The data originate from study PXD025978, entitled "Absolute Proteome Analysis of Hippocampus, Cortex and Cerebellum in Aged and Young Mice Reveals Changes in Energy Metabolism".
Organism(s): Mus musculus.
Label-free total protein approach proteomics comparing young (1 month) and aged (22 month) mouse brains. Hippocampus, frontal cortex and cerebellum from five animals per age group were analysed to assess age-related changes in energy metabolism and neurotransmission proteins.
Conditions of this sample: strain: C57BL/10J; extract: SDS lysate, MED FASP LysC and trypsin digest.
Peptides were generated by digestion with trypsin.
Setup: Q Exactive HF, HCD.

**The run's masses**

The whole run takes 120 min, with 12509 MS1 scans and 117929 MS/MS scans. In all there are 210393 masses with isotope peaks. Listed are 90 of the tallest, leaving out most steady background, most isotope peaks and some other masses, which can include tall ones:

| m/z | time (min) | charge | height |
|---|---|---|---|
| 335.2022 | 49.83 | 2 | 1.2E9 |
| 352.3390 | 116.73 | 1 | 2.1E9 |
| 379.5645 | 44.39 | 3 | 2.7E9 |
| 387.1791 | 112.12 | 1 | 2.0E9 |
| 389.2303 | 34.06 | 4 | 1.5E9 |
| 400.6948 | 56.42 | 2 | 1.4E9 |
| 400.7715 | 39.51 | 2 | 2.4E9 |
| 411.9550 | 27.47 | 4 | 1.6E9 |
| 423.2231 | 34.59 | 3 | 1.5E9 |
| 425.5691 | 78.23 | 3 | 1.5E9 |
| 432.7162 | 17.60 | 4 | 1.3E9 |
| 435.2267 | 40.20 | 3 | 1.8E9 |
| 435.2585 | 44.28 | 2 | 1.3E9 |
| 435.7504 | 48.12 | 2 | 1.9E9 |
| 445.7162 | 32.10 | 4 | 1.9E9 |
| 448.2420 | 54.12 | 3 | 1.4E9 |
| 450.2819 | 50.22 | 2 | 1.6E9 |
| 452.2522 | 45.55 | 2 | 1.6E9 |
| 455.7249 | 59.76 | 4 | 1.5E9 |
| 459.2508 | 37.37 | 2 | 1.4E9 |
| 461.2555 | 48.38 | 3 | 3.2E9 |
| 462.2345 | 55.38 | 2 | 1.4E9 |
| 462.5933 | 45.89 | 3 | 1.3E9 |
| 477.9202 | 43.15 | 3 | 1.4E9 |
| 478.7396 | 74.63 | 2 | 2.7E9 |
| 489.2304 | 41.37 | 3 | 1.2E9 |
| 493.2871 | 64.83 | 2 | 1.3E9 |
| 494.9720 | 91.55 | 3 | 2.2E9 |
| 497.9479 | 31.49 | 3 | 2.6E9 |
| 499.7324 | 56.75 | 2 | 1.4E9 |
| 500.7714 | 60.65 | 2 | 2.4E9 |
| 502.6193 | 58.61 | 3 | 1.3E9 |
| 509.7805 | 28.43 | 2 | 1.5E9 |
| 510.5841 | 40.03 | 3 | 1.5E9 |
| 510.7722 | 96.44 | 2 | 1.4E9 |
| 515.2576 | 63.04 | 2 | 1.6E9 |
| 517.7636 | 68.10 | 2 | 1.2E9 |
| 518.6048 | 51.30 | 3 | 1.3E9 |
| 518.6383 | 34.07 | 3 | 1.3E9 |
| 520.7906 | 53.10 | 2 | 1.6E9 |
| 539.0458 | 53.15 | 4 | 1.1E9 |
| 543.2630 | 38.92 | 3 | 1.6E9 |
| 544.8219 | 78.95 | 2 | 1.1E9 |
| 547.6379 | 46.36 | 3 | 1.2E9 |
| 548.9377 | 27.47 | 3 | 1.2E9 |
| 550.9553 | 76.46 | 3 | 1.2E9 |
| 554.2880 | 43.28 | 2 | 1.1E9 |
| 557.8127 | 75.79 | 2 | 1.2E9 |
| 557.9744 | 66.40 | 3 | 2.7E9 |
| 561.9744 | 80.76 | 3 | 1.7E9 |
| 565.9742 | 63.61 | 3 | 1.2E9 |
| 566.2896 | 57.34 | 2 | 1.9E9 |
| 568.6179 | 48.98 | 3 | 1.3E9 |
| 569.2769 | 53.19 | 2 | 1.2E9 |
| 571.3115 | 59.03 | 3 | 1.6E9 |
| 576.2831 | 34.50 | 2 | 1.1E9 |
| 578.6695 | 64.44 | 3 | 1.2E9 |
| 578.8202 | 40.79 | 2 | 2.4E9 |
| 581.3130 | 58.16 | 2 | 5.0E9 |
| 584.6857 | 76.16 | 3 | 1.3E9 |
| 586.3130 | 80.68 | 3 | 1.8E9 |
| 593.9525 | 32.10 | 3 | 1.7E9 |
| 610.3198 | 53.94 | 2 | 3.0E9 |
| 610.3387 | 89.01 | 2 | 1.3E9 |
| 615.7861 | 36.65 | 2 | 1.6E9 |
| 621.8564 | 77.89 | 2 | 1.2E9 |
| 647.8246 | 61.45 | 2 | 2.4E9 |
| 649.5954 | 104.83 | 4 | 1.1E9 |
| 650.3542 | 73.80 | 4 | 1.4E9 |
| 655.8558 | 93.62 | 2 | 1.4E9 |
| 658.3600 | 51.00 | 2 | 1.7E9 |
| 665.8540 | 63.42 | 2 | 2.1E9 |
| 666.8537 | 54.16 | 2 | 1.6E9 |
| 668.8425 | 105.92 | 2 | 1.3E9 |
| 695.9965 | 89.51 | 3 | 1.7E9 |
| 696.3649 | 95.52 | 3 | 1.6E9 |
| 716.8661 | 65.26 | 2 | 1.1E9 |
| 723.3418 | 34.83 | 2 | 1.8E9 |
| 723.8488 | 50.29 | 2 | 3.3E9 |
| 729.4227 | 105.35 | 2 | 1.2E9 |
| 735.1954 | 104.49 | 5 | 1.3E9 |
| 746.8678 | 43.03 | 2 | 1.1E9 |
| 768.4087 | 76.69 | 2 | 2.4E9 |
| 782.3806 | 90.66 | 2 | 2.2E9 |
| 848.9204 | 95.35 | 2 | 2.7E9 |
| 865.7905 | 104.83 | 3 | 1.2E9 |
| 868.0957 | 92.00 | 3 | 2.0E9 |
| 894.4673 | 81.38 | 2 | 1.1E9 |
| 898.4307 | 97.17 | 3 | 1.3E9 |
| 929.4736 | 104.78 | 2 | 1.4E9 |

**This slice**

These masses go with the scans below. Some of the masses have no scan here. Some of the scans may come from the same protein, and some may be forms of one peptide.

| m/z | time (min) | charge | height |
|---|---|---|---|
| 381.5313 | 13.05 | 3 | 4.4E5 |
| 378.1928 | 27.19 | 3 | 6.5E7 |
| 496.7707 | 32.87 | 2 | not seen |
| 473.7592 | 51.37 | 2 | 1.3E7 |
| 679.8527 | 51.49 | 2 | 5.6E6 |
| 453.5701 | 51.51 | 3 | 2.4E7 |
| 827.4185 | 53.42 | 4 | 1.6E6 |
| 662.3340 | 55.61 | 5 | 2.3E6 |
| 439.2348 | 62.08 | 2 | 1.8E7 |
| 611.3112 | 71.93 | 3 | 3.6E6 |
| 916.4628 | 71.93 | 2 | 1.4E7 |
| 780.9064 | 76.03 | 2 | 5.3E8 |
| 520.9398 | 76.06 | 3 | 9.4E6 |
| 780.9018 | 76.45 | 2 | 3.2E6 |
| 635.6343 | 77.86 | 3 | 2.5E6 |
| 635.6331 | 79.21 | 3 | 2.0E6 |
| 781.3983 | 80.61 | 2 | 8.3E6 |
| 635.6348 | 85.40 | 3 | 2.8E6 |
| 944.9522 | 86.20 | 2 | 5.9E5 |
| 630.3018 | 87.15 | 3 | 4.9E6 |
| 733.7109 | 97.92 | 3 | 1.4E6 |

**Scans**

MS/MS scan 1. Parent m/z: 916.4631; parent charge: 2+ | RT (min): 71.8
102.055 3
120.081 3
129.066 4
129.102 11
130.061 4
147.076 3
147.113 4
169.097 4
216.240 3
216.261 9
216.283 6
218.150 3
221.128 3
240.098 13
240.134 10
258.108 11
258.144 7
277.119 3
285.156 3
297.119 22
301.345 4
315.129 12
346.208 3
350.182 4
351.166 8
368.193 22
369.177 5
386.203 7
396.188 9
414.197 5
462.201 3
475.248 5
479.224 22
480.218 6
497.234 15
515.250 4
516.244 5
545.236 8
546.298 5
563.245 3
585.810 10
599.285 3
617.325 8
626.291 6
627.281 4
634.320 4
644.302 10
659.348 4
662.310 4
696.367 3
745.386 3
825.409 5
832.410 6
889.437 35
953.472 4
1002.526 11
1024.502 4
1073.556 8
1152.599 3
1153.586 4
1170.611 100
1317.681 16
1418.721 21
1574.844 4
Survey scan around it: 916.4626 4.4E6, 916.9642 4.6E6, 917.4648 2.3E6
Annotation: y(1) +K (147.113) | y(2) +A (218.150) | y(3) +Q (346.208) | y(4) +E (475.248) | y(6) +AA (617.325) | y(7) +Q (745.386) | y(8) +S (832.410) | y(9) +G (889.437) | y(10) +I (1002.526) | y(11) +A (1073.556) | y(12) +P (1170.611) | y(12)++ (585.810) | y(13) +F (1317.681) | y(13)++ (659.348) | y(14) +T (1418.721) | b(2) +EQ (258.108) | b(3) +G (315.129) | b(4) +V (414.197) | b(5) +T (515.250) | b(6) +F (662.310) | y(1)-H2O (129.102) | y(12)-H2O (1152.599) | y(12)-NH3 (1153.586) | b(2)-H2O (240.098) | b(3)-H2O (297.119) | b(4)-H2O (396.188) | b(5)-H2O (497.234) | b(6)-H2O (644.302) | a(1) (102.055) | a(4) (386.203) | a(6) (634.320) | int PA (169.097) | int GVT-H2O (240.134) | int GVT (258.144) | int QGV (285.156) | immonium F (120.081)
Putative peptide: EQGVTFPAIGSQAAEQAK
Confidence: secure

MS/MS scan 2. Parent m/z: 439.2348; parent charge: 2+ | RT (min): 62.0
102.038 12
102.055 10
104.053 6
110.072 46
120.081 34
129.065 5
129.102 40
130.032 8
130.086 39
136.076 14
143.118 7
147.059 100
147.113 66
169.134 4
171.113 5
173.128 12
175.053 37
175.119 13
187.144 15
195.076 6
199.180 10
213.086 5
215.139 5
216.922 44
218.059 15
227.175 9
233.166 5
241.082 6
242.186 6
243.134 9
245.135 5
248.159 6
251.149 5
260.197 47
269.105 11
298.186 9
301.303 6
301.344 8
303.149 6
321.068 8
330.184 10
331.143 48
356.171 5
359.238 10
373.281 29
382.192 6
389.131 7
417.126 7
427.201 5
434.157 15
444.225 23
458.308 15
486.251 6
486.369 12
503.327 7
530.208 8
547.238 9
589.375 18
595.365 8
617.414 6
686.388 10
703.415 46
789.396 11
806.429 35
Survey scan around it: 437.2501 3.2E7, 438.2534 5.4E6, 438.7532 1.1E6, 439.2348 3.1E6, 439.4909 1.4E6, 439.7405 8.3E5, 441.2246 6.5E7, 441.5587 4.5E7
Annotation: y(1) +K (147.113) | y(2) +L (260.197) | y(3) +L (373.281) | y(4) +L (486.369) | y(5) +C (589.375) | y(6) +N (703.415) | y(7) +C (806.429) | b(2) +AC (175.053) | y(1)-H2O (129.102) | y(1)-NH3 (130.086) | y(2)-H2O (242.186) | y(6)-NH3 (686.388) | y(7)-NH3 (789.396) | a(2) (147.059) | int LL-CO (199.180) | int CN (218.059) | int LL (227.175) | int CNC (321.068) | int CLL (330.184) | int NCL (331.143) | int NCLL (444.225)
Putative peptide: ACNCLLLK
Confidence: secure

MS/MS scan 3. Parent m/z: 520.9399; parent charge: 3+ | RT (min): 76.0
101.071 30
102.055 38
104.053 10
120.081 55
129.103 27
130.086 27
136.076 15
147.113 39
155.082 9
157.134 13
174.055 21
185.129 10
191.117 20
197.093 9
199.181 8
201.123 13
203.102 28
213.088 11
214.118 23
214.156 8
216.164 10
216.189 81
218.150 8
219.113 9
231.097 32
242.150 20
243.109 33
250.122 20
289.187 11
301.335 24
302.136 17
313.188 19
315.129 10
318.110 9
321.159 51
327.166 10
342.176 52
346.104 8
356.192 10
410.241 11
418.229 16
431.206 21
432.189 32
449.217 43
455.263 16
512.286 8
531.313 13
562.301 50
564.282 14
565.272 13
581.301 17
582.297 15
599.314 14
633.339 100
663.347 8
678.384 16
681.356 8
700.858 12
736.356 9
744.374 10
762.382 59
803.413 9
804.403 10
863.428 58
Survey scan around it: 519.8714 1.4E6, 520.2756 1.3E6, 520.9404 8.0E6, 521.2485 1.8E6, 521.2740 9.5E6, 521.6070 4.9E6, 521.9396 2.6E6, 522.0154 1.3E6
Annotation: y(1) +K (147.113) | y(2) +C (250.122) | y(3) +A (321.159) | y(4) +Q (449.217) | y(5) +I (562.301) | y(6) +A (633.339) | y(7) +E (762.382) | y(8) +T (863.428) | b(2) +VN (214.118) | b(3) +Q (342.176) | b(4) +I (455.263) | b(5) +G (512.286) | b(6) +S (599.314) | y(1)-H2O (129.103) | y(1)-NH3 (130.086) | y(4)-H2O (431.206) | y(4)-NH3 (432.189) | y(7)-H2O (744.374) | b(2)-NH3 (197.093) | b(6)-H2O (581.301) | b(7)-NH3 (681.356) | int AI-CO (157.134) | int AI (185.129) | int VT (201.123) | int TE-CO (203.102) | int TE-H2O (213.088) | int QI-CO (214.156) | int TE (231.097) | int QI (242.150) | int NQ (243.109) | int TEA (302.136) | int AIQ (313.188) | int NQI (356.192) | immonium Q (101.071) | immonium E (102.055)
Putative peptide: VNQIGSVTEAIQACK
Confidence: secure

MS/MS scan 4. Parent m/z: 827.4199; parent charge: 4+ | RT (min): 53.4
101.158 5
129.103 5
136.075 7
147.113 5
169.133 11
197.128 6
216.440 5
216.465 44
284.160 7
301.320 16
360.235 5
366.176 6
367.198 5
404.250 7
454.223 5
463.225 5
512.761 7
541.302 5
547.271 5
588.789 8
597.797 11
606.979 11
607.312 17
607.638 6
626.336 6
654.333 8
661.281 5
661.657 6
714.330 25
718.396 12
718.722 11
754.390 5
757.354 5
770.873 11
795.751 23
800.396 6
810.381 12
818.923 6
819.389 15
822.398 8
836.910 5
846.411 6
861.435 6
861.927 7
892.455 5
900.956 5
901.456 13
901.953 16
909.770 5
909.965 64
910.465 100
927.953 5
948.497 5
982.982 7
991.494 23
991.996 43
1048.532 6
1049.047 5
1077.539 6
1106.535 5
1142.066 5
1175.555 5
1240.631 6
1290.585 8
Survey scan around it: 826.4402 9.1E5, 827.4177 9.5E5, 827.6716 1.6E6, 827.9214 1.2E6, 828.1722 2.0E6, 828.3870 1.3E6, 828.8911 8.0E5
Annotation: y(1) +K (147.113) | y(3) +GR (360.235) | y(5) +HE (626.336) | y(6) +Q (754.390) | y(9) +TNH (1106.535) | y(15)++ (861.435) | y(16)++ +P (909.965) | y(16)+++ (606.979) | y(17)++ +Y (991.494) | y(20)++ +STL (1142.066) | b(6) (757.354) | b(8)++ +AP (463.225) | b(9)++ +V (512.761) | b(15)++ (836.910) | y(1)-H2O (129.103) | y(16)-H2O++ (900.956) | y(16)-NH3++ (901.456) | y(17)-NH3++ (982.982) | b(7)-H2O (810.381) | b(8)-H2O++ (454.223) | b(10)-H2O++ (547.271) | b(11)-H2O++ (597.797) | b(12)-H2O++ (654.333) | int PVS (284.160) | immonium Y (136.075) | y(16)+++ isotope (607.312) | y(16)-NH3++ isotope (901.953) | y(16)++ isotope (910.465) | y(17)++ isotope (991.996)
Putative peptide: EQRQQSAPVSTLYPSTSNLLTNHQHEGRK
Confidence: probable

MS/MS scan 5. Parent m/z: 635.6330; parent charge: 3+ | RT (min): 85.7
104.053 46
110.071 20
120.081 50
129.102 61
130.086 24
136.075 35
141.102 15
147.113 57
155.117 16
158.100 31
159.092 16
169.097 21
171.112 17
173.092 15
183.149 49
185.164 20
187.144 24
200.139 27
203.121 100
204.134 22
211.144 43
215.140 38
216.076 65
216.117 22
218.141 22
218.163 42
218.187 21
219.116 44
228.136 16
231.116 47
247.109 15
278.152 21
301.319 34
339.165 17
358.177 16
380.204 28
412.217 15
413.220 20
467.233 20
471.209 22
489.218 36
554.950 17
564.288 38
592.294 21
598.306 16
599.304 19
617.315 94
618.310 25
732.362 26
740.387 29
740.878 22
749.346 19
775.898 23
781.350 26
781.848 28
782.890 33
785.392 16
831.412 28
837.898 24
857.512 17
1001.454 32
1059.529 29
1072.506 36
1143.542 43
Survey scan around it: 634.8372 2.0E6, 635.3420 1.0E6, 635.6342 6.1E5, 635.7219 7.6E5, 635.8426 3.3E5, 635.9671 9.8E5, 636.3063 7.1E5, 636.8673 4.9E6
Annotation: y(1) +K (147.113) | y(2) +G (204.134) | y(6) (785.392) | y(9) +ASE (1072.506) | y(10) +A (1143.542) | y(14)++ (781.350) | y(15)++ +I (837.898) | b(2) +MV (231.116) | y(1)-H2O (129.102) | y(1)-NH3 (130.086) | y(14)-CH4SO++ (749.346) | a(2) (203.121) | immonium M (104.053) | immonium F (120.081) | immonium Y (136.075) | y(14)++ isotope (781.848)
Putative peptide: MVIGM[+15.9949]DVAASEFYRDGK
Confidence: secure

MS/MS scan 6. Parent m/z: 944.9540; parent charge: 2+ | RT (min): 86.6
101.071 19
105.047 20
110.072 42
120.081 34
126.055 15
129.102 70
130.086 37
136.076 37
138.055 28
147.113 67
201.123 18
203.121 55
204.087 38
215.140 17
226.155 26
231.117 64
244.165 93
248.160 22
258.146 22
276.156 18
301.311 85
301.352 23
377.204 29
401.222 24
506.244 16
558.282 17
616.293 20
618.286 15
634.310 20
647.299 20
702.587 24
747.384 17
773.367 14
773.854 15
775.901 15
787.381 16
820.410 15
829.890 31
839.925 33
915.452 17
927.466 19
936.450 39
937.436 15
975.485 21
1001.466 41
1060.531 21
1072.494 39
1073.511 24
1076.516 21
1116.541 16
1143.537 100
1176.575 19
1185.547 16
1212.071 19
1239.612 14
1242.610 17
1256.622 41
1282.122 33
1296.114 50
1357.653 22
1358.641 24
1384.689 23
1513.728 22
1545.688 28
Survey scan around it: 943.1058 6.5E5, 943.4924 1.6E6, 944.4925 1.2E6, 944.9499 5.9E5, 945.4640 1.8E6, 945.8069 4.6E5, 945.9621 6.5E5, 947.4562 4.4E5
Against scan 5, this peptide measures about 15.98 Da lighter. Shared peaks include that scan's b(2), y(1), y(9) and y(10). Moved by the same mass, divided by the ion's charge: scan 5's y(14)++ to 773.367, y(15)++ to 829.890.
Annotation: y(1) +K (147.113) | y(8) (1001.466) | y(9) +A (1072.494) | y(10) +A (1143.537) | y(11) +V (1242.610) | y(12) +D (1357.653) | y(14) +GM (1545.688) | y(14)++ (773.367) | y(15)++ +I (829.890) | b(2) +MV (231.117) | b(4) +IG (401.222) | b(6) +MD (647.299) | y(1)-H2O (129.102) | y(1)-NH3 (130.086) | a(2) (203.121) | parent-NH3++ (936.450) | immonium F (120.081) | immonium Y (136.076)
Putative peptide: MVIGMDVAASEFYRDGK
Confidence: secure

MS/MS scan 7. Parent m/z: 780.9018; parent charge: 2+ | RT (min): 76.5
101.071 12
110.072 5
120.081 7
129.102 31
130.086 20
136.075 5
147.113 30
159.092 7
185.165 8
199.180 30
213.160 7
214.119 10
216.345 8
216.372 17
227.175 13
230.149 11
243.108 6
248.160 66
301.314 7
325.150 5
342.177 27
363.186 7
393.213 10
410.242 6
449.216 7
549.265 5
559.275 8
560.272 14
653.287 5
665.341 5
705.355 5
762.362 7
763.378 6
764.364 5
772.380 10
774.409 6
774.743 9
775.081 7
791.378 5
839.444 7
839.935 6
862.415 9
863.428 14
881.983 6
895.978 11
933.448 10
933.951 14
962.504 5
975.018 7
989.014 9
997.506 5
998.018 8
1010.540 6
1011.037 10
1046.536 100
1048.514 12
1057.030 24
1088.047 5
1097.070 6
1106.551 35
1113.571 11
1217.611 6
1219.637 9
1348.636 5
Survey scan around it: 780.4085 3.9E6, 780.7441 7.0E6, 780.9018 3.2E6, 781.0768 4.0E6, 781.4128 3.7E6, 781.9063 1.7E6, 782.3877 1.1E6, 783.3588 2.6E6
The same neutral mass as scan 3, at another charge and at about the same time. The peaks in common include scan 3's b(2), b(3), y(1), y(4) and y(8).
Annotation: y(1) +K (147.113) | y(4) +QAC (449.216) | y(8) (863.428) | y(9) +V (962.504) | y(11) +GS (1106.551) | y(12) +I (1219.637) | b(2) +VN (214.119) | b(3) +Q (342.177) | y(1)-H2O (129.102) | y(1)-NH3 (130.086) | y(13)-H2O++ (665.341) | b(3)-NH3 (325.150) | immonium Q (101.071)
Putative peptide: VNQIGSVTEAIQACK
Confidence: probable

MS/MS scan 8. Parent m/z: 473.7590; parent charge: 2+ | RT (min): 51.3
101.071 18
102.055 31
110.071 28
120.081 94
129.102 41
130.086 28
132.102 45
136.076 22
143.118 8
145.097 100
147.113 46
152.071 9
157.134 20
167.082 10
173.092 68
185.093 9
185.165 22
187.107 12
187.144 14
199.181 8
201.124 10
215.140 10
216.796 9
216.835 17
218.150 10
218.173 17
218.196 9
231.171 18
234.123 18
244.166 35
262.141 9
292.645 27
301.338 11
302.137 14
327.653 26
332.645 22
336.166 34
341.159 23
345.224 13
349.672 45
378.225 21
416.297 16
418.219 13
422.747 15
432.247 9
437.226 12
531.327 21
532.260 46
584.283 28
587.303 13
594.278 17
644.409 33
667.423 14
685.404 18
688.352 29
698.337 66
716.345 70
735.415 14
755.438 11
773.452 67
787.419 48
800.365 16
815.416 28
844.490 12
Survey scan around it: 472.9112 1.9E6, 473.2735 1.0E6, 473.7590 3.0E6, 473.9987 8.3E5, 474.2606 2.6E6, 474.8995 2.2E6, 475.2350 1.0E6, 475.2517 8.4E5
Annotation: y(1) +L (132.102) | y(2) +V (231.171) | y(6) (685.404) | b(3) +NFR (418.219) | b(4) +N (532.260) | b(6) +PS (716.345) | b(7) +V (815.416) | b(6)-H2O (698.337) | b(6)-H2O++ (349.672) | a(2) (234.123) | a(6) (688.352) | a(7) (787.419) | immonium F (120.081)
Putative peptide: NFRNPSVL
Confidence: probable

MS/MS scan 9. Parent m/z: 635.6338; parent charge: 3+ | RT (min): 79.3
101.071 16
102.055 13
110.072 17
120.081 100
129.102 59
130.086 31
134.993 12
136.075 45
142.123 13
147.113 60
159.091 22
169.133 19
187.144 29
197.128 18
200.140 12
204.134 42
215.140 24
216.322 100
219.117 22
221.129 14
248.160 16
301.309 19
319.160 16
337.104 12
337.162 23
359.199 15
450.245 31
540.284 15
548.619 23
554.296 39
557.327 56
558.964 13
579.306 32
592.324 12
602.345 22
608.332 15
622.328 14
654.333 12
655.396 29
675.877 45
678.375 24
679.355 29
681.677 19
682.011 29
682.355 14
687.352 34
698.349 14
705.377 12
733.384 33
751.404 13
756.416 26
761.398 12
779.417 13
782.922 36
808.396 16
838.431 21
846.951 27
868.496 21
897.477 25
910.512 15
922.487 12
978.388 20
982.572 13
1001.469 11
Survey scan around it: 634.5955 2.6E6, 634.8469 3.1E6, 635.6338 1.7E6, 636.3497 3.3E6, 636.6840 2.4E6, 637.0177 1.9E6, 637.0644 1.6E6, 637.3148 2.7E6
Annotation: y(1) +K (147.113) | y(2) +G (204.134) | y(3) +D (319.160) | y(8) (1001.469) | y(1)-H2O (129.102) | y(1)-NH3 (130.086) | immonium E (102.055) | immonium F (120.081) | immonium Y (136.075)
Putative peptide: MVIGM[+15.9949]DVAASEFYRDGK
Confidence: favoured
Lower-ranked matches: M[+15.9949]VIGMDVAASEFYRDGK (outside chance)
Too few site-determining ions to place the modification firmly.

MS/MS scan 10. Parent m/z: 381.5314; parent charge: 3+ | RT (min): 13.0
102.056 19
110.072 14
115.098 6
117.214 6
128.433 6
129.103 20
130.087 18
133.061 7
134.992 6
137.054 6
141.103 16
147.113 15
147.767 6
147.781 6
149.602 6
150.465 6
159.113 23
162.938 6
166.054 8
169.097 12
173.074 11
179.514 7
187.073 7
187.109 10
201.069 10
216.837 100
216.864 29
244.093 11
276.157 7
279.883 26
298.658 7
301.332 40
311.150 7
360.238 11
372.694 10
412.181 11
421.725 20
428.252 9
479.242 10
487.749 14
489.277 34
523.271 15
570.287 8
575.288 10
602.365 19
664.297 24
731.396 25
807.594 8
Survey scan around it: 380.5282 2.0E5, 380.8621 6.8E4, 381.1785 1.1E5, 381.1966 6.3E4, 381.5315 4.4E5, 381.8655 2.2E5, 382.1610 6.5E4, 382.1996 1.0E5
Annotation: no ion series assigned
Putative peptide: none found

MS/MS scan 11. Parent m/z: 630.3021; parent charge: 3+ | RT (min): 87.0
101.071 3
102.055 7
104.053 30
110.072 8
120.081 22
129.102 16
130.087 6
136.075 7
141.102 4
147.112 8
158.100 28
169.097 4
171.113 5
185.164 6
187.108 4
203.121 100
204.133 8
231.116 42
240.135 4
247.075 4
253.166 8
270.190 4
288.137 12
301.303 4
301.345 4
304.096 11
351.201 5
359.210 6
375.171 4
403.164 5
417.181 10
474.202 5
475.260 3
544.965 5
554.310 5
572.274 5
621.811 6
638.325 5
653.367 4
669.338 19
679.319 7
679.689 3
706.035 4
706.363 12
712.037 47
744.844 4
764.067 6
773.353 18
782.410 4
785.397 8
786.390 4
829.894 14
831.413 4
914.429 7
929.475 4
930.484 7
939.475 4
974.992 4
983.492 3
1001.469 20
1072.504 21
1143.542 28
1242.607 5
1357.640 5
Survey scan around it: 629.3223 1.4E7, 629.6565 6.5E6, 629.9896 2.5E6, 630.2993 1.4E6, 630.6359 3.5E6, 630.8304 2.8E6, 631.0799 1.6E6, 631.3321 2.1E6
The same neutral mass as scan 6, at another charge and at about the same time. The peaks in common include scan 6's y(1), y(8), y(9), y(10), y(11), y(12), y(14)++ and y(15)++.
Annotation: y(1) +K (147.112) | y(2) +G (204.133) | y(4) +RD (475.260) | y(5) +Y (638.325) | y(6) +F (785.397) | y(7) +E (914.429) | y(8) +S (1001.469) | y(9) +A (1072.504) | y(10) +A (1143.542) | y(10)++ (572.274) | y(11) +V (1242.607) | y(11)++ (621.811) | y(12) +D (1357.640) | y(12)++ (679.319) | y(13)++ +M (744.844) | y(14)++ +G (773.353) | y(15)++ +I (829.894) | b(2) +MV (231.116) | y(1)-H2O (129.102) | y(1)-NH3 (130.087) | y(2)-NH3 (187.108) | a(2) (203.121) | int IG (171.113) | int MD (247.075) | int GMD (304.096) | int GMDV (403.164) | int IGMD (417.181) | immonium E (102.055) | immonium M (104.053) | immonium F (120.081) | immonium Y (136.075)
Putative peptide: MVIGMDVAASEFYRDGK
Confidence: secure

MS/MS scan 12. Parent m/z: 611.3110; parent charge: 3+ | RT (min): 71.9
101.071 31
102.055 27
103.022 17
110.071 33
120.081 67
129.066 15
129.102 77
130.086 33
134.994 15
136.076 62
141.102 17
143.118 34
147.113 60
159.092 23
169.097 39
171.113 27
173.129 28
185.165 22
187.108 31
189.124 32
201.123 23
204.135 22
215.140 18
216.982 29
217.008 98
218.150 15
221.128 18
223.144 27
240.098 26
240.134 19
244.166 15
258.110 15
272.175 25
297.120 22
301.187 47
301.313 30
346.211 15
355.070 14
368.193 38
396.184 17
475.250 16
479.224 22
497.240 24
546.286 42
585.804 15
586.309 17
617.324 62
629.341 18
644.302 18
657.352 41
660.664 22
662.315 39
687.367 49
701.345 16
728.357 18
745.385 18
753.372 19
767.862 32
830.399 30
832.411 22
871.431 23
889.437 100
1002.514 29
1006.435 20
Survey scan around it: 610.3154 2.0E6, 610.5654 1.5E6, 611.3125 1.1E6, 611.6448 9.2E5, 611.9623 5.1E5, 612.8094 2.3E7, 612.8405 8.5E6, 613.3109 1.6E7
Same neutral mass as scan 1, at another charge and at about the same time. Shared peaks include that scan's y(3), y(4), y(6), y(7), y(8), y(9), y(10) and y(12)++.
Annotation: y(1) +K (147.113) | y(2) +A (218.150) | y(3) +Q (346.211) | y(4) +E (475.250) | y(5) +A (546.286) | y(6) +A (617.324) | y(7) +Q (745.385) | y(8) +S (832.411) | y(9) +G (889.437) | y(10) +I (1002.514) | y(12)++ +PA (585.804) | b(2) +EQ (258.110) | b(6) (662.315) | b(8) +PA (830.399) | y(1)-H2O (129.102) | y(1)-NH3 (130.086) | y(2)-NH3 (201.123) | y(7)-NH3 (728.357) | y(9)-H2O (871.431) | y(14)-NH3++ (701.345) | b(2)-H2O (240.098) | b(3)-H2O (297.120) | b(4)-H2O (396.184) | b(5)-H2O (497.240) | b(6)-H2O (644.302) | a(1) (102.055) | int PA-CO (141.102) | int IG-CO (143.118) | int PA (169.097) | int IG (171.113) | immonium Q (101.071) | immonium F (120.081) | y(12)++ isotope (586.309)
Putative peptide: EQGVTFPAIGSQAAEQAK
Confidence: secure

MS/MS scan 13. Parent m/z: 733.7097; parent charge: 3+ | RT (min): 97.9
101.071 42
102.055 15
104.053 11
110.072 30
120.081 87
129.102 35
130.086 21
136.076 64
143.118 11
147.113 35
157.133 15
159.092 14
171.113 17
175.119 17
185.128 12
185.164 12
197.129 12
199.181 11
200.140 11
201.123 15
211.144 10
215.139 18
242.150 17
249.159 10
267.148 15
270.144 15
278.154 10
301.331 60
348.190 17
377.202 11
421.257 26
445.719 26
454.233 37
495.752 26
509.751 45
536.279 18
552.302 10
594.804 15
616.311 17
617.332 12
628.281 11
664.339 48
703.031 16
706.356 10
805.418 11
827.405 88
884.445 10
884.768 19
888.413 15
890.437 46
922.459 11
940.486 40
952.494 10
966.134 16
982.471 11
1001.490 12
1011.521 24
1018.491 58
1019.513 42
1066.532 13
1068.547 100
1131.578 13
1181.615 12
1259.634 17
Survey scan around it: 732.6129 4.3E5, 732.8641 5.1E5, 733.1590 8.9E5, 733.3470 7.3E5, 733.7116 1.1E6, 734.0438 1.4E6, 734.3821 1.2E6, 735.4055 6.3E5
Annotation: y(1) +R (175.119) | y(3) +FV (421.257) | y(4) +D (536.279) | y(5) +Q (664.339) | y(6) +Y (827.405) | y(7) +L (940.486) | y(8) +A (1011.521) | y(9) +G (1068.547) | y(10) +L (1181.615) | b(5) (617.332) | b(8) +TGD (890.437) | b(8)++ (445.719) | b(9) +Q (1018.491) | b(9)++ (509.751) | b(10) +L (1131.578) | b(11)++ +G (594.804) | b(12) +A (1259.634) | int LG-CO (143.118) | int AL-CO (157.133) | int LG (171.113) | int AL (185.128) | int IT-H2O (197.129) | int IT (215.139) | int QL (242.150) | int ALY (348.190) | immonium Q (101.071) | immonium F (120.081) | immonium Y (136.076)
Putative peptide: PSRYITGDQLGALYQDFVR
Confidence: secure

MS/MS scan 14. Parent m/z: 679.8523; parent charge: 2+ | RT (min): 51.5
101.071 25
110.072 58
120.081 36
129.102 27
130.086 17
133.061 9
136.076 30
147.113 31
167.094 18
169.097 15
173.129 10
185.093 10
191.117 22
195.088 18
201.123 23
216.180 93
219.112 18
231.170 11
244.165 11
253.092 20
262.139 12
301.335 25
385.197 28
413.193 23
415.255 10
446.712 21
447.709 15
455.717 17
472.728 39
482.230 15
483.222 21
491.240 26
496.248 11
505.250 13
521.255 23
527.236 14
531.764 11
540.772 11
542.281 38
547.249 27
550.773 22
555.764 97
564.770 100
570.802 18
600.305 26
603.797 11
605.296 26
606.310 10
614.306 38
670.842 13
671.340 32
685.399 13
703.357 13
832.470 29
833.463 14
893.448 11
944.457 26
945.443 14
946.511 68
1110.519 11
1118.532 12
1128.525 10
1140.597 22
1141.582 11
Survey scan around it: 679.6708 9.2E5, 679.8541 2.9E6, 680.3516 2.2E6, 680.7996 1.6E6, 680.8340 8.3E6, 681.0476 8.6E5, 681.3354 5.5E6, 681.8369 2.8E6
Against scan 8, the neutral mass is about 412.19 Da heavier. Shared peaks include scan 8's y(2) and y(6). Moved by the same mass: that scan's b(4) to 944.457 (b(8) here), b(6) to 1128.525 (b(10) here).
Annotation: y(2) +VL (231.170) | y(4) +PS (415.255) | y(6) +RN (685.399) | y(7) +F (832.470) | y(8) +N (946.511) | y(9)++ +H (542.281) | y(10) +G (1140.597) | y(10)++ (570.802) | y(11)++ +A (606.310) | b(2) +FA (219.112) | b(4) +GH (413.193) | b(5) +N (527.236) | b(8) +FRN (944.457) | b(8)++ (472.728) | b(9)++ +P (521.255) | b(10) +S (1128.525) | b(10)++ (564.770) | b(11)++ +V (614.306) | b(10)-H2O (1110.519) | b(10)-H2O++ (555.764) | b(11)-H2O++ (605.296) | a(2) (191.117) | a(4) (385.197) | parent-H2O++ (670.842) | parent-NH3++ (671.340) | int GH-CO (167.094) | int PS (185.093) | int GH (195.088) | immonium H (110.072) | immonium F (120.081)
Putative peptide: FAGHNFRNPSVL
Confidence: secure

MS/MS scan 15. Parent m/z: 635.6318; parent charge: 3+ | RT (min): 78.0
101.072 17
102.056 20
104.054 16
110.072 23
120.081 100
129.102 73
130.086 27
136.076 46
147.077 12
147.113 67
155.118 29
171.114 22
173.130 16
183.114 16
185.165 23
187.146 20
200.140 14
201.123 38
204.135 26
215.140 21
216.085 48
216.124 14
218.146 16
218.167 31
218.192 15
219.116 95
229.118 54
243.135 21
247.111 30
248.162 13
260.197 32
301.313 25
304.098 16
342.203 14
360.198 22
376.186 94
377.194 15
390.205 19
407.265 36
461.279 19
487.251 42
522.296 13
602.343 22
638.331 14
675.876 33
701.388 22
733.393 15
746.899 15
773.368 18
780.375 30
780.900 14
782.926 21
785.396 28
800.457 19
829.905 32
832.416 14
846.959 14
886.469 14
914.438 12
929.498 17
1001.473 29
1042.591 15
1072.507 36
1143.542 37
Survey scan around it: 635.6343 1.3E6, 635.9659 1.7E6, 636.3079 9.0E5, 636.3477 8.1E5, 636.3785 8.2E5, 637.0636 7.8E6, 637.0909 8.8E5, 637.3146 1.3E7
Same precursor as scan 5, but 8 min earlier. A modification may sit on another residue here, which would move the fragments between the two sites. The peaks in common include scan 5's y(1), y(2), y(6), y(9) and y(10).
Annotation: y(1) +K (147.113) | y(2) +G (204.135) | y(5) +YRD (638.331) | y(6) +F (785.396) | y(7) +E (914.438) | y(8) +S (1001.473) | y(9) +A (1072.507) | y(10) +A (1143.542) | y(14)++ (773.368) | y(15)++ +I (829.905) | b(2) +M[+15.9949]V (247.111) | b(3) +I (360.198) | y(1)-H2O (129.102) | y(1)-NH3 (130.086) | b(2)-CH4SO (183.114) | a(2) (219.116) | int GMD (304.098) | immonium E (102.056) | immonium M (104.054) | immonium F (120.081) | immonium Y (136.076)
Putative peptide: M[+15.9949]VIGMDVAASEFYRDGK
Confidence: secure
Probably mixed in: VELEVTLPGEGK/2 at m/z 635.85, with b(2) (229.118) | b(3) (342.203) | y(5) (487.251) | y(7) (701.388) | y(8) (800.457) | y(9) (929.498)

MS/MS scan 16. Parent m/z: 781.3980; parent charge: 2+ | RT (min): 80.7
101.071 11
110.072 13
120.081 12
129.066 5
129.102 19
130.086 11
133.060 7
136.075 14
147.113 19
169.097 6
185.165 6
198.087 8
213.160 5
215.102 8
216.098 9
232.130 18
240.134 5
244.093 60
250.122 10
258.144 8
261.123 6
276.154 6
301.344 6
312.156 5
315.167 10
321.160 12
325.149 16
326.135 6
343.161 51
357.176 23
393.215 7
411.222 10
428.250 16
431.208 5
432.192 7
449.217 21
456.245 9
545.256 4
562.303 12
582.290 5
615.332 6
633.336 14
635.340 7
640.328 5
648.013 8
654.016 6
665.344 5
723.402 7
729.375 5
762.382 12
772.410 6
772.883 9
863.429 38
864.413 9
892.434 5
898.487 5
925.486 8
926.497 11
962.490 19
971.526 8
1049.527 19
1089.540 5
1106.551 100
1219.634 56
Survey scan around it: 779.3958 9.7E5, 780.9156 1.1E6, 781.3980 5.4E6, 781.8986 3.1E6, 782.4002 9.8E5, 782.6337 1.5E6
Relative to scan 3, the neutral mass is about 0.98 Da heavier. Recurring here: that scan's y(1), y(2), y(3), y(4), y(5), y(6), y(7) and y(8). Shifted by that mass: scan 3's b(2) to 215.102, b(3) to 343.161, b(4) to 456.245.
Annotation: y(1) +K (147.113) | y(2) +C (250.122) | y(3) +A (321.160) | y(4) +Q (449.217) | y(5) +I (562.303) | y(6) +A (633.336) | y(7) +E (762.382) | y(8) +T (863.429) | y(9) +V (962.490) | y(10) +S (1049.527) | y(11) +G (1106.551) | y(12) +I (1219.634) | b(2) +VN[+0.9840] (215.102) | b(3) +Q (343.161) | b(4) +I (456.245) | y(1)-H2O (129.102) | y(1)-NH3 (130.086) | y(4)-H2O (431.208) | y(4)-NH3 (432.192) | y(13)-H2O++ (665.344) | b(3)-H2O (325.149) | b(3)-NH3 (326.135) | b(6)-H2O (582.290) | a(3) (315.167) | a(4) (428.250) | parent-NH3++ (772.883) | int N[+0.9840]Q-CO (216.098) | int IGS-H2O (240.134) | int N[+0.9840]Q (244.093) | int IGS (258.144) | int N[+0.9840]QI (357.176) | immonium Q (101.071)
Putative peptide: VN[+0.9840]QIGSVTEAIQACK
Confidence: secure

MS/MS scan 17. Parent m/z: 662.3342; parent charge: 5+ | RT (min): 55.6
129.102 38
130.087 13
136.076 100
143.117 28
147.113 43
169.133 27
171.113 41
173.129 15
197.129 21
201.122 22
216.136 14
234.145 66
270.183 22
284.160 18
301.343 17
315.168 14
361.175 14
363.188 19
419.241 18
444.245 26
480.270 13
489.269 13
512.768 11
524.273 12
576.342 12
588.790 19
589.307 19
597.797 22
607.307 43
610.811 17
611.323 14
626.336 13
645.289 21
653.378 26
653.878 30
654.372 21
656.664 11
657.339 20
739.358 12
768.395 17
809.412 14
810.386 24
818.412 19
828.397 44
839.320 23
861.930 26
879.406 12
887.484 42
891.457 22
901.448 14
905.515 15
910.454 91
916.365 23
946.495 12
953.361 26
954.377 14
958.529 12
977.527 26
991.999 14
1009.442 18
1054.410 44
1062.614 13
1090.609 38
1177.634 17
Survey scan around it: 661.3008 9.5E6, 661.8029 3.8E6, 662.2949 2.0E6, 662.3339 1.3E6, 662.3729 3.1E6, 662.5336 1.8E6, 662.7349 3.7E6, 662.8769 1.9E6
Compared with scan 4, the neutral mass is about 0.98 Da heavier. Shared peaks include scan 4's b(9)++, y(1) and y(5). Moved by the same mass, divided by the ion's charge: that scan's y(15)++ to 861.930, y(16)++ to 910.454, y(16)+++ to 607.307, y(17)++ to 991.999.
Annotation: y(1) +K (147.113) | y(5) (626.336) | y(7) +HQ (891.457) | y(10)++ +LTN[+0.9840] (610.811) | y(14)++ (818.412) | y(15)++ +S (861.930) | y(16)++ +P (910.454) | y(16)+++ (607.307) | y(17)++ +Y (991.999) | b(7) (828.397) | b(9)++ +PV (512.768) | y(1)-H2O (129.102) | y(1)-NH3 (130.087) | y(14)-H2O++ (809.412) | y(16)-H2O++ (901.448) | b(6)-H2O (739.358) | b(7)-H2O (810.386) | b(11)-H2O++ (597.797) | int PVS (284.160) | int SNL (315.168) | immonium Y (136.076)
Putative peptide: EQRQQSAPVSTLYPSTSNLLTN[+0.9840]HQHEGRK
Confidence: favoured

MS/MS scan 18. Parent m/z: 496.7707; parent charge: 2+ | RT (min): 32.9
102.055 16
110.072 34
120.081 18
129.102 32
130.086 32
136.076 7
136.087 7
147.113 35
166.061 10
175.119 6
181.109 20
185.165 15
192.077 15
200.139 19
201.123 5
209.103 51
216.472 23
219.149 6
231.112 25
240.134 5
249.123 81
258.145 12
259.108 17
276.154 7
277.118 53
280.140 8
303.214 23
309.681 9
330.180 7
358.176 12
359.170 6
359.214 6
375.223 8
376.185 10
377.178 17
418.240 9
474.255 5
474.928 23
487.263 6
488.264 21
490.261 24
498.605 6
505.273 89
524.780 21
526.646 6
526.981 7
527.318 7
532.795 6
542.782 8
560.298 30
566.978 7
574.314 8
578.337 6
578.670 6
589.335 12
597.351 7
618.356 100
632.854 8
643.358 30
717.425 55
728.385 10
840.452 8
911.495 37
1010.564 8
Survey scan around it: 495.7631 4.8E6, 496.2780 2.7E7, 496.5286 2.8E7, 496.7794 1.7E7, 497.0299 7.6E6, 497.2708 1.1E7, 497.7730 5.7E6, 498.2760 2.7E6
Annotation: y(1) +R (175.119) | y(3) +KD (418.240) | y(4) +S (505.273) | y(5) +L (618.356) | y(5)++ (309.681) | b(2) +TV (201.123) | y(4)-H2O (487.263)
Putative peptide: TVSSLSKDR
Confidence: favoured

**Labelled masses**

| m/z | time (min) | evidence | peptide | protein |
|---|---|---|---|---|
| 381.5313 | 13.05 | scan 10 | unknown | - |
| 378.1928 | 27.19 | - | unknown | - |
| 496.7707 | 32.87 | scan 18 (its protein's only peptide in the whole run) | TVSSLSKDR (uncertain) | Tmem190, if the peptide is right (rests on one peptide) |
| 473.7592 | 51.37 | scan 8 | NFRNPSVL | Eno2 |
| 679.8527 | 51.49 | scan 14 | FAGHNFRNPSVL | Eno2 |
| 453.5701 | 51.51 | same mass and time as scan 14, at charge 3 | FAGHNFRNPSVL | Eno2 |
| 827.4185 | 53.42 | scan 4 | EQRQQSAPVSTLYPSTSNLLTNHQHEGRK | Stam |
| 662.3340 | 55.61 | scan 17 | EQRQQSAPVSTLYPSTSNLLTN[+0.9840]HQHEGRK (uncertain) | Stam, if the peptide is right |
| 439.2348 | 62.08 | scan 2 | ACNCLLLK | Eno2 (or a close relative) |
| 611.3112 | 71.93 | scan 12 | EQGVTFPAIGSQAAEQAK | Stam |
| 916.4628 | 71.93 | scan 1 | EQGVTFPAIGSQAAEQAK | Stam |
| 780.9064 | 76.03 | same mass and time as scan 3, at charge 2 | VNQIGSVTEAIQACK | Eno2 |
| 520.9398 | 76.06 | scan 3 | VNQIGSVTEAIQACK | Eno2 |
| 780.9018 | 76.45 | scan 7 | VNQIGSVTEAIQACK | Eno2 |
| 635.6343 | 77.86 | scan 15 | M[+15.9949]VIGMDVAASEFYRDGK | Eno2 |
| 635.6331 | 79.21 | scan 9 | MVIGM[+15.9949]DVAASEFYRDGK (site uncertain) | Eno2 |
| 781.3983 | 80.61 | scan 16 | VN[+0.9840]QIGSVTEAIQACK | Eno2 |
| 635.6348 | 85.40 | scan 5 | MVIGM[+15.9949]DVAASEFYRDGK | Eno2 |
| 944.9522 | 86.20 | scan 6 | MVIGMDVAASEFYRDGK | Eno2 |
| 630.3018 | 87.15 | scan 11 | MVIGMDVAASEFYRDGK | Eno2 |
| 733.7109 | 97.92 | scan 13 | PSRYITGDQLGALYQDFVR | Eno2 |

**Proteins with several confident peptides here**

- Scans 1, 4 and 12: 2 peptides of Signal transducing adapter molecule 1 (Stam, P70297). These scans cover residues 137-154 and 186-214 of its 548 residues. Scan 17 may belong here too.
- Scans 2, 3, 5, 6, 7, 8, 9, 11, 13, 14, 15 and 16: 6 peptides of Gamma-enolase (Eno2, P17183). These scans cover residues 240-256, 267-285, 336-358 and 423-434 of its 434 residues. 1 of the peptides could also come from a close relative.